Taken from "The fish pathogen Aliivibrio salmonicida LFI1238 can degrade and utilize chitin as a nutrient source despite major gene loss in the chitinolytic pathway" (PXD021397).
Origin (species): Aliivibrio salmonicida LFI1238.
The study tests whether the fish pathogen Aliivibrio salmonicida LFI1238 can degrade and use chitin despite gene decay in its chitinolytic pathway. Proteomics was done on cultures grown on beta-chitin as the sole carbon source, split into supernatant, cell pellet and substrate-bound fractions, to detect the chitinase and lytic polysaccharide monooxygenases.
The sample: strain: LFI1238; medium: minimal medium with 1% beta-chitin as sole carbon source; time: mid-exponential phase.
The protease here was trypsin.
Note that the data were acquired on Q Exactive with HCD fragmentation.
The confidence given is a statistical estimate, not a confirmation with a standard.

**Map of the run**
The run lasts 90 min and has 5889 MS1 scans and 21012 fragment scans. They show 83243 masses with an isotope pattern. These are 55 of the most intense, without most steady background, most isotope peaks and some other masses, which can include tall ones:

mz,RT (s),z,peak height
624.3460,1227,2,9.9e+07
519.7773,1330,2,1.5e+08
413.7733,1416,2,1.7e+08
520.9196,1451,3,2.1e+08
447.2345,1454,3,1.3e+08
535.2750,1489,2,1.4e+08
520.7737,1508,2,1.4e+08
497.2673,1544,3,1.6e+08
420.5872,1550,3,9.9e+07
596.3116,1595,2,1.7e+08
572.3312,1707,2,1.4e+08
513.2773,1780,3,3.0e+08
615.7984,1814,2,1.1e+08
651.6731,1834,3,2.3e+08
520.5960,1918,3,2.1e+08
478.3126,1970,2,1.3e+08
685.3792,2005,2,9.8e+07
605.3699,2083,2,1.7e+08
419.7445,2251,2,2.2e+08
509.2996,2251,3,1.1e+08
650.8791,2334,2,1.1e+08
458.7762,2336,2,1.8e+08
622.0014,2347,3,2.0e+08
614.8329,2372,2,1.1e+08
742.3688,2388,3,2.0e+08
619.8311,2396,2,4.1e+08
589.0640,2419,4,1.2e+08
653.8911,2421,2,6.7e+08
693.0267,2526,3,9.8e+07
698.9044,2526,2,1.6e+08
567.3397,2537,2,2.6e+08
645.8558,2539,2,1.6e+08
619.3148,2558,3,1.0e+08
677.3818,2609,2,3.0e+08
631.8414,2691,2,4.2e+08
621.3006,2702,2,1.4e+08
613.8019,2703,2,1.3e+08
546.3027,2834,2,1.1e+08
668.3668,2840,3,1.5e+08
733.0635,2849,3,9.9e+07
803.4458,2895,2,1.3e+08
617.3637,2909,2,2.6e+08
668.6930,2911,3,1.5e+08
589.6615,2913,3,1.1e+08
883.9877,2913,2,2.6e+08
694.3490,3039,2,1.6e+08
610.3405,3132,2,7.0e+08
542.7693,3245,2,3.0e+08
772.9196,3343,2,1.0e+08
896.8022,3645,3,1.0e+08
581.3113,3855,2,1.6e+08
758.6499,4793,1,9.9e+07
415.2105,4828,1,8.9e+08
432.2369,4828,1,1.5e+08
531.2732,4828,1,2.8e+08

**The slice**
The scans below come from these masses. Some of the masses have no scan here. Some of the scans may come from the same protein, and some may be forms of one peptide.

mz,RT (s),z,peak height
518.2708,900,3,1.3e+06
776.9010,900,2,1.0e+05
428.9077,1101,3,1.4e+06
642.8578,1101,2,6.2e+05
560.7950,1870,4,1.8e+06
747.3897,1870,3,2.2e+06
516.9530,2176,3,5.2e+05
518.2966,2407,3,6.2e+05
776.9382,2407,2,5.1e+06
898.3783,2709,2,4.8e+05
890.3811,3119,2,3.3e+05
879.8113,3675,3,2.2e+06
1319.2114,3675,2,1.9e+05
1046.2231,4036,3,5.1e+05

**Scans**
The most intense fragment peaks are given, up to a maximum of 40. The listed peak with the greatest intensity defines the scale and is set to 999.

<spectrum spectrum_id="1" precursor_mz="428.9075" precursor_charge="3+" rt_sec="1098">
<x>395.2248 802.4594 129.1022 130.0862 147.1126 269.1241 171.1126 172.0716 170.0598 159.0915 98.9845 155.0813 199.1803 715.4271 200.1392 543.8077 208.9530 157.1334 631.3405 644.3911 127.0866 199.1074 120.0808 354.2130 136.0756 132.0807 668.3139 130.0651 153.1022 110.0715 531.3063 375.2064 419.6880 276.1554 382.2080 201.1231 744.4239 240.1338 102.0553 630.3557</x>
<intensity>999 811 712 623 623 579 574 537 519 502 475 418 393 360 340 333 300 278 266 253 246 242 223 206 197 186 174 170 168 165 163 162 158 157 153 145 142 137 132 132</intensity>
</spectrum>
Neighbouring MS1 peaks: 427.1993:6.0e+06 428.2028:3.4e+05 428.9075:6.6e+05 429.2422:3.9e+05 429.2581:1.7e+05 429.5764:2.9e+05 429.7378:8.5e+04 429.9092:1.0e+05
Identified fragments:
* 147.1126 = y1 +K
* 375.2064 = y3 +PM
* 531.3063 = y4 +R
* 644.3911 = y5 +I
* 715.4271 = y6 +A
* 802.4594 = y7 +S
* 543.8077 = y10²⁺ +GNI
* 395.2248 = y11³⁺ +P
* 199.1074 = b2 +TP
* 129.1022 = y1-H2O
* 130.0862 = y1-NH3
* 171.1126 = a2
* 269.1241 = PGN internal
* 382.2080 = PGNI internal
Call: TPGNISAIRPMK
How sure: 99%

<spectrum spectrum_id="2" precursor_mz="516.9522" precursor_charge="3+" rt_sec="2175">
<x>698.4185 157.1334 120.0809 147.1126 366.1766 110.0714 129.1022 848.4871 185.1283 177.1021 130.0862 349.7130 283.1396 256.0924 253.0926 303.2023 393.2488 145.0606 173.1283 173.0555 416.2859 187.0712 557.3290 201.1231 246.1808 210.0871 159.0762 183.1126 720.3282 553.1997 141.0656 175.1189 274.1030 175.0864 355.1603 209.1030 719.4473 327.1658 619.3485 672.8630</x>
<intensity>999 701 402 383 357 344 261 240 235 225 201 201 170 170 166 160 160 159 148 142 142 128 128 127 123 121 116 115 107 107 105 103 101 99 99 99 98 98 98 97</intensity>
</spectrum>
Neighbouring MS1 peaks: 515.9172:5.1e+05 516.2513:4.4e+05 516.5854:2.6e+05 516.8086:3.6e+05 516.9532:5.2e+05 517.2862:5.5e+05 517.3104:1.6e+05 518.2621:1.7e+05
Identified fragments: no ion series assigned
Call: no peptide assigned

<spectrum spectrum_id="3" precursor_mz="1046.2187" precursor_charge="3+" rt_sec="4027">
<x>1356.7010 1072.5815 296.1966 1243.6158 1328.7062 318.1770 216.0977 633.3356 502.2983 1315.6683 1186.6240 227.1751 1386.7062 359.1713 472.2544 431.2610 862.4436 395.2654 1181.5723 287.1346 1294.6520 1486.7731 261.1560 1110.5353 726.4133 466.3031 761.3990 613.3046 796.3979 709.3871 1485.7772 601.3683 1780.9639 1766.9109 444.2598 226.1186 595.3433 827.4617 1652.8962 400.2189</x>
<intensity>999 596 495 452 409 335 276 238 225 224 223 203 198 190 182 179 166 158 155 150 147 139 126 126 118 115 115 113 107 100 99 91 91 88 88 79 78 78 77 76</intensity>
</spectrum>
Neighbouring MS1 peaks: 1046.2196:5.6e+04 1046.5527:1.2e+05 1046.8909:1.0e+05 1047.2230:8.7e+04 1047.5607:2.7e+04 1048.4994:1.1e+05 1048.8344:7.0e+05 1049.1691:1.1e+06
Identified fragments:
* 261.1560 = y3 +GGK
* 318.1770 = y4 +G
* 431.2610 = y5 +L
* 502.2983 = y6 +A
* 601.3683 = y7 +V
* 761.3990 = y8 +C(cam)
* 862.4436 = y9 +T
* 1072.5815 = y11 +PL
* 1186.6240 = y12 +N
* 1315.6683 = y13 +E
* 1386.7062 = y14 +A
* 1485.7772 = y15 +V
* 1780.9639 = y18 +PVV
* 726.4133 = b6
* 827.4617 = b7 +T
* 1243.6158 = b11
* 1356.7010 = b12 +I
* 709.3871 = b6-NH3
* 613.3046 = b11-H2O²⁺
* 1486.7731 = b29-H2O²⁺
* 1328.7062 = a12
* 296.1966 = PVV internal
* 395.2654 = PVVV internal
* 466.3031 = PVVVA internal
* 595.3433 = PVVVAE internal
Call: DLDRLLTEETGIPVVVAENPLTC(cam)VALGGGK
How sure: 90%
Looks chimeric with: ILVPFNIIAWQYPQFNK, charge 2, m/z 1046.08; its peaks: b2 227.1751, y5 633.3356, y6 796.3979, y8 1110.5353, y9 1181.5723, y10 1294.6520

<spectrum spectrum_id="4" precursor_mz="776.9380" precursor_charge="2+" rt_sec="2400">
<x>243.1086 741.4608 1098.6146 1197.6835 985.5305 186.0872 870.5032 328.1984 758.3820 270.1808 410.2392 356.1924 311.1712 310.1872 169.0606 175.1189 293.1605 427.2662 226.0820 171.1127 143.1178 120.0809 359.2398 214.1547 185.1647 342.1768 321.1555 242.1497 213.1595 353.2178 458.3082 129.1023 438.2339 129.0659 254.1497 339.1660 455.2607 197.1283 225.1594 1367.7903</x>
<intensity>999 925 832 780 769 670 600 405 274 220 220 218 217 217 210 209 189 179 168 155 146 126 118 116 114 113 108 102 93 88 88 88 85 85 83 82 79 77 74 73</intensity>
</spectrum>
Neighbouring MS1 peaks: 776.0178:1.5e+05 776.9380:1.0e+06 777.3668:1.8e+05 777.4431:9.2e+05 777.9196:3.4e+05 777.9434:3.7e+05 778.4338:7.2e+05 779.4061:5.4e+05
Identified fragments:
* 175.1189 = y1 +R
* 359.2398 = y3 +AI
* 458.3082 = y4 +V
* 741.4608 = y7 +PSV
* 870.5032 = y8 +E
* 985.5305 = y9 +D
* 1098.6146 = y10 +L
* 1197.6835 = y11 +V
* 1367.7903 = y13 +GI
* 186.0872 = b2 +GQ
* 243.1086 = b3 +G
* 356.1924 = b4 +I
* 455.2607 = b5 +V
* 169.0606 = b2-NH3
* 226.0820 = b3-NH3
* 339.1660 = b4-NH3
* 438.2339 = b5-NH3
* 328.1984 = a4
* 427.2662 = a5
* 143.1178 = GI-CO internal
* 171.1127 = GI internal
* 185.1647 = IV-CO internal
* 213.1595 = IV internal
* 270.1808 = GIV internal
Call: GQGIVLDEPSVVAIR
How sure: 99%

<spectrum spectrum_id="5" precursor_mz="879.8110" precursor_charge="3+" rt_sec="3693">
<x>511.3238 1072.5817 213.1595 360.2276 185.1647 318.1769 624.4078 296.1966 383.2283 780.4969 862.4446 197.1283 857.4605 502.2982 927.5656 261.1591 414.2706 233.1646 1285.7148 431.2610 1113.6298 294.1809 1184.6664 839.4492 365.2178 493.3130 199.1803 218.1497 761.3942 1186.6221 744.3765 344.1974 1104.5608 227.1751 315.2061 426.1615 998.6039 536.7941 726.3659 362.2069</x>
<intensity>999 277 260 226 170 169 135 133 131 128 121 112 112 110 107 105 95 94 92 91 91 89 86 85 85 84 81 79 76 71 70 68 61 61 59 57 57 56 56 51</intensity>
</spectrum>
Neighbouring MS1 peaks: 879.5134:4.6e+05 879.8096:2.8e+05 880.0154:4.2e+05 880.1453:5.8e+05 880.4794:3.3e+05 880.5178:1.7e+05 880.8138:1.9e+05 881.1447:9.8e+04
Compared with scan 3, the neutral mass is about 499.22 Da lighter. The peaks in common include scan 3's y4, y5, y6, y8, y9, y11 and y12. Moved by the same mass: that scan's b11 to 744.3765 (b7 here), b12 to 857.4605 (b8 here).
Identified fragments:
* 318.1769 = y4
* 431.2610 = y5 +L
* 502.2982 = y6 +A
* 761.3942 = y8 +C(cam)V
* 862.4446 = y9 +T
* 1072.5817 = y11 +PL
* 536.7941 = y11²⁺
* 1186.6221 = y12 +N
* 227.1751 = b2 +LL
* 744.3765 = b7
* 857.4605 = b8 +I
* 726.3659 = b7-H2O
* 839.4492 = b8-H2O
* 199.1803 = a2
* 296.1966 = PVV internal
Call: LLTEETGIPVVVAENPLTC(cam)VALGGGK
How sure: 90%
Looks chimeric with: VIFLTADAFGVLPPVAK, charge 2, m/z 879.51; its peaks: b2 213.1595, y2 218.1497, b3 360.2276, y4 414.2706, y5 511.3238, y6 624.4078, y8 780.4969, y9 927.5656, y10 998.6039, y11 1113.6298, y12 1184.6664, y13 1285.7148

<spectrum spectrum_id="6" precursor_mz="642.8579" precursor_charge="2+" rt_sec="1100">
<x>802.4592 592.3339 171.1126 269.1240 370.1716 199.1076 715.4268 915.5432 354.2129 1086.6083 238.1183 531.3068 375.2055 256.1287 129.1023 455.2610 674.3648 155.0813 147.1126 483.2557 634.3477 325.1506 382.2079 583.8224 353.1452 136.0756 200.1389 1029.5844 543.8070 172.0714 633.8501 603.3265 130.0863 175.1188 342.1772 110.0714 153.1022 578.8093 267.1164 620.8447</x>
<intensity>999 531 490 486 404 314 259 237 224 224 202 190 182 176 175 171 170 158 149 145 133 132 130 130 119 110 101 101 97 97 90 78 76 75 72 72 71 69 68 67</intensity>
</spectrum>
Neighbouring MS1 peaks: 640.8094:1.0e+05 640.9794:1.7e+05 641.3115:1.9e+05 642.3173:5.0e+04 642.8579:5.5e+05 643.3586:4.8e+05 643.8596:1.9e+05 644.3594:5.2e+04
Same neutral mass as scan 1, in a different charge state and at about the same time. Recurring here: scan 1's b2, y1, y3, y4, y6, y7 and y10²⁺.
Identified fragments:
* 147.1126 = y1 +K
* 375.2055 = y3 +PM
* 531.3068 = y4 +R
* 715.4268 = y6 +AI
* 802.4592 = y7 +S
* 915.5432 = y8 +I
* 1029.5844 = y9 +N
* 1086.6083 = y10 +G
* 543.8070 = y10²⁺
* 592.3339 = y11²⁺ +P
* 199.1076 = b2 +TP
* 256.1287 = b3 +G
* 370.1716 = b4 +N
* 483.2557 = b5 +I
* 129.1023 = y1-H2O
* 130.0863 = y1-NH3
* 583.8224 = y11-NH3²⁺
* 238.1183 = b3-H2O
* 353.1452 = b4-NH3
* 171.1126 = a2
* 342.1772 = a4
* 455.2610 = a5
* 633.8501 = precursor-H2O²⁺
* 634.3477 = precursor-NH3²⁺
* 155.0813 = PG internal
* 172.0714 = GN internal
* 269.1240 = PGN internal
* 382.2079 = PGNI internal
Call: TPGNISAIRPMK
How sure: 99%

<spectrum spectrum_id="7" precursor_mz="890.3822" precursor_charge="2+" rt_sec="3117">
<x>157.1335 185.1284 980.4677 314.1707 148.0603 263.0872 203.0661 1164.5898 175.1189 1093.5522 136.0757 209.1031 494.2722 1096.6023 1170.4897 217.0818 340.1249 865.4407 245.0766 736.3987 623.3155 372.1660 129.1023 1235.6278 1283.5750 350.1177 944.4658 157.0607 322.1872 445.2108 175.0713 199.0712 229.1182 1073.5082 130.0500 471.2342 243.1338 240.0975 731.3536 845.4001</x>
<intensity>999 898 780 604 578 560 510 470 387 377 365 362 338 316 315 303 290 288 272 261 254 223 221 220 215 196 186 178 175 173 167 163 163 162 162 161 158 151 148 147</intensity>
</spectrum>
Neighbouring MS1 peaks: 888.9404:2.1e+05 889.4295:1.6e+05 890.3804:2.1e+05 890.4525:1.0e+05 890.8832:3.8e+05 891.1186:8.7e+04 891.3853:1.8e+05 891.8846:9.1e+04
Identified fragments:
* 148.0603 = y1 +E
* 263.0872 = y2 +D
* 350.1177 = y3 +S
* 185.1284 = b2 +AL
* 314.1707 = b3 +E
* 445.2108 = b4 +M
* 1170.4897 = b11
* 1283.5750 = b12 +L
* 130.0500 = y1-H2O
* 245.0766 = y2-H2O
* 157.1335 = a2
Call: ALEMIDMHGGDLFSDE
How sure: 99%

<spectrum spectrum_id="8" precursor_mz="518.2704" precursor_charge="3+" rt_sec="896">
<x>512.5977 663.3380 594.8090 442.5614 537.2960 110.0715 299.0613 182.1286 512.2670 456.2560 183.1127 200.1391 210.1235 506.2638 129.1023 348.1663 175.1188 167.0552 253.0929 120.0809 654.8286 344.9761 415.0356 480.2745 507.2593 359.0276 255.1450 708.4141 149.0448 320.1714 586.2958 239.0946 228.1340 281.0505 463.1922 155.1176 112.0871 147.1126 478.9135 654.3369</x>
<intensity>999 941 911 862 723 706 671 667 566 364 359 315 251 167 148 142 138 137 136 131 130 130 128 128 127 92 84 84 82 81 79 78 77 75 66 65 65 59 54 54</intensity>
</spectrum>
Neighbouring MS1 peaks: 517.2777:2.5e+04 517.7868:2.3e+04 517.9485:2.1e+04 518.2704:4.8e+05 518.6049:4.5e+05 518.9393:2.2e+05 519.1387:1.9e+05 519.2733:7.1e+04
Identified fragments:
* 175.1188 = y1 +R
* 456.2560 = y4 +PSP
* 480.2745 = y8²⁺
* 537.2960 = y9²⁺ +N
* 594.8090 = y10²⁺ +D
* 663.3380 = y11²⁺ +H
* 442.5614 = y11³⁺
* 228.1340 = b2 +QV
* 255.1450 = y2-NH3
* 708.4141 = y6-NH3
* 586.2958 = y10-NH3²⁺
* 654.3369 = y11-H2O²⁺
* 654.8286 = y11-NH3²⁺
* 210.1235 = b2-H2O
* 348.1663 = b3-NH3
* 463.1922 = b4-NH3
* 200.1391 = a2
* 512.2670 = precursor-H2O³⁺
* 512.5977 = precursor-NH3³⁺
* 253.0929 = HD internal
* 110.0715 = immonium H
* 112.0871 = immonium R-NH3
* 120.0809 = immonium F
Call: QVHDNSFLRPSPR
How sure: 99%

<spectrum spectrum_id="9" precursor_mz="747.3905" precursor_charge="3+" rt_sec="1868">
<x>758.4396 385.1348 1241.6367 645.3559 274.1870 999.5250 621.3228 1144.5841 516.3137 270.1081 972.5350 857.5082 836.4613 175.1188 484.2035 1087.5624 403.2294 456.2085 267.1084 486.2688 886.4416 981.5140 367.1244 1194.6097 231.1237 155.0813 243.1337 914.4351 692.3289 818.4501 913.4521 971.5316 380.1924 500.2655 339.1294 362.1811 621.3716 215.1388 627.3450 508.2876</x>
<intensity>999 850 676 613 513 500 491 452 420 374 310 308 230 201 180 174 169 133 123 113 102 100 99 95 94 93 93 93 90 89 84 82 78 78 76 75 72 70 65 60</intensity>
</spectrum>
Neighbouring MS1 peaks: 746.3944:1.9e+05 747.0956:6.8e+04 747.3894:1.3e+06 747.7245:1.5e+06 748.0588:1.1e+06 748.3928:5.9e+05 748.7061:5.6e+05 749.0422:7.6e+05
Identified fragments:
* 175.1188 = y1 +R
* 274.1870 = y2 +V
* 403.2294 = y3 +E
* 516.3137 = y4 +I
* 645.3559 = y5 +E
* 758.4396 = y6 +L
* 857.5082 = y7 +V
* 972.5350 = y8 +D
* 1087.5624 = y9 +D
* 1144.5841 = y10 +G
* 1241.6367 = y11 +P
* 621.3228 = y11²⁺
* 508.2876 = b4
* 621.3716 = b5 +I
* 836.4613 = b8 +GSA
* 999.5250 = b9 +Y
* 500.2655 = b9²⁺
* 692.3289 = b13²⁺
* 627.3450 = y5-H2O
* 818.4501 = b8-H2O
* 981.5140 = b9-H2O
* 971.5316 = a9
* 155.0813 = PG internal
* 215.1388 = EI-CO internal
* 243.1337 = EI internal
* 267.1084 = HE internal
* 270.1081 = PGD internal
* 362.1811 = HEI-H2O internal
* 380.1924 = HEI internal
* 385.1348 = PGDD internal
* 484.2035 = PGDDV internal
Call: IKHEIGSAYPGDDVLEIEVR
How sure: 99%

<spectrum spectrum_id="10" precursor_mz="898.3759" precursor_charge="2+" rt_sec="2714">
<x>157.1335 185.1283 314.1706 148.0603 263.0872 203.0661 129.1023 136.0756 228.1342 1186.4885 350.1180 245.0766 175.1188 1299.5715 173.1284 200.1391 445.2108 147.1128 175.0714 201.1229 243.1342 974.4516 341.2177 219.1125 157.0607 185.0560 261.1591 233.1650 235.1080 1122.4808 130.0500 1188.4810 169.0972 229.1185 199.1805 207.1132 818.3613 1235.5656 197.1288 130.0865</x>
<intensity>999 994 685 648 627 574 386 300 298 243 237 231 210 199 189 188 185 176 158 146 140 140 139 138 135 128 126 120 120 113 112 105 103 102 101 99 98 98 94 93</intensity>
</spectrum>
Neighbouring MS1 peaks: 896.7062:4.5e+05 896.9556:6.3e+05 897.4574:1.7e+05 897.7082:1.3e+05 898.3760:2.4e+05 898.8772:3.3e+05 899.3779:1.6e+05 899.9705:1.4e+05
Against scan 7, this peptide measures about 15.99 Da heavier. Shared peaks include scan 7's b2, b3, b4, y1, y2 and y3. Moved by the same mass: that scan's b11 to 1186.4885, b12 to 1299.5715.
Identified fragments:
* 148.0603 = y1 +E
* 263.0872 = y2 +D
* 350.1180 = y3 +S
* 185.1283 = b2 +AL
* 314.1706 = b3 +E
* 445.2108 = b4 +M
* 1186.4885 = b11
* 1299.5715 = b12 +L
* 130.0500 = y1-H2O
* 245.0766 = y2-H2O
* 1122.4808 = b11-CH4SO
* 1235.5656 = b12-CH4SO
* 157.1335 = a2
* 175.0714 = SD-CO internal
* 185.0560 = SD-H2O internal
* 201.1229 = ID-CO internal
* 203.0661 = SD internal
* 207.1132 = FS-CO internal
* 229.1185 = ID internal
* 233.1650 = LF-CO internal
* 235.1080 = FS internal
* 243.1342 = LE internal
* 261.1591 = LF internal
Call: ALEMIDM(ox)HGGDLFSDE
How sure: 98%

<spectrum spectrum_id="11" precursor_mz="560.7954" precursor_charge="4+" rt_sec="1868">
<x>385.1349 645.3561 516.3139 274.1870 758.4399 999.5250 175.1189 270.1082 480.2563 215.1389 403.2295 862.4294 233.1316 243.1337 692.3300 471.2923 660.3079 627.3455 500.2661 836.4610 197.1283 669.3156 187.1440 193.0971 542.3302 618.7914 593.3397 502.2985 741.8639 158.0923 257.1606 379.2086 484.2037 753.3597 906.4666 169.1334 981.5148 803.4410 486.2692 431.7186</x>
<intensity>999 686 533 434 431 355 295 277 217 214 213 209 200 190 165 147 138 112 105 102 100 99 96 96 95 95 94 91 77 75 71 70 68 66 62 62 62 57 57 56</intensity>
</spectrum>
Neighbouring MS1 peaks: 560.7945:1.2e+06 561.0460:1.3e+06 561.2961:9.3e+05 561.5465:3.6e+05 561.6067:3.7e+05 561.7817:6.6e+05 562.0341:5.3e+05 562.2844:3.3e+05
Same neutral mass as scan 9, in a different charge state and at about the same time. Shared peaks include that scan's b9²⁺, b13²⁺, y1, y2, y3, y4, y5 and y6.
Identified fragments:
* 175.1189 = y1 +R
* 274.1870 = y2 +V
* 403.2295 = y3 +E
* 516.3139 = y4 +I
* 645.3561 = y5 +E
* 758.4399 = y6 +L
* 836.4610 = b8
* 999.5250 = b9 +Y
* 500.2661 = b9²⁺
* 692.3300 = b13²⁺
* 741.8639 = b14²⁺ +V
* 158.0923 = y1-NH3
* 257.1606 = y2-NH3
* 627.3455 = y5-H2O
* 981.5148 = b9-H2O
* 215.1389 = EI-CO internal
* 243.1337 = EI internal
* 270.1082 = PGD internal
* 385.1349 = PGDD internal
* 484.2037 = PGDDV internal
Call: IKHEIGSAYPGDDVLEIEVR
How sure: 90%

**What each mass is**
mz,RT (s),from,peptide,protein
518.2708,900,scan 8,QVHDNSFLRPSPR,mreB
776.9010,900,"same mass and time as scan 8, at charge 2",QVHDNSFLRPSPR,mreB
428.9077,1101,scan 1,TPGNISAIRPMK,mreB
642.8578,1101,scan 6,TPGNISAIRPMK,mreB
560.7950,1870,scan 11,IKHEIGSAYPGDDVLEIEVR,mreB
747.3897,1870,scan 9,IKHEIGSAYPGDDVLEIEVR,mreB
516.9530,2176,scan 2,not assigned,-
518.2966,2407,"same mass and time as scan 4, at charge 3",GQGIVLDEPSVVAIR,mreB
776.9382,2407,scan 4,GQGIVLDEPSVVAIR,mreB
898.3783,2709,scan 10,ALEMIDM(ox)HGGDLFSDE,mreB
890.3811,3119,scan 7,ALEMIDMHGGDLFSDE,mreB
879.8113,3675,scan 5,LLTEETGIPVVVAENPLTC(cam)VALGGGK,mreB
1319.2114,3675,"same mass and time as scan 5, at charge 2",LLTEETGIPVVVAENPLTC(cam)VALGGGK,mreB
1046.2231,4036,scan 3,DLDRLLTEETGIPVVVAENPLTC(cam)VALGGGK,mreB

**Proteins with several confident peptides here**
- Scans 1, 3, 4, 5, 6, 7, 8, 9, 10 and 11: 7 peptides of Cell shape-determining protein MreB (mreB, B6EM87). These scans cover residues 28-42, 66-77, 97-109, 218-237 and 302-347 of its 347 residues.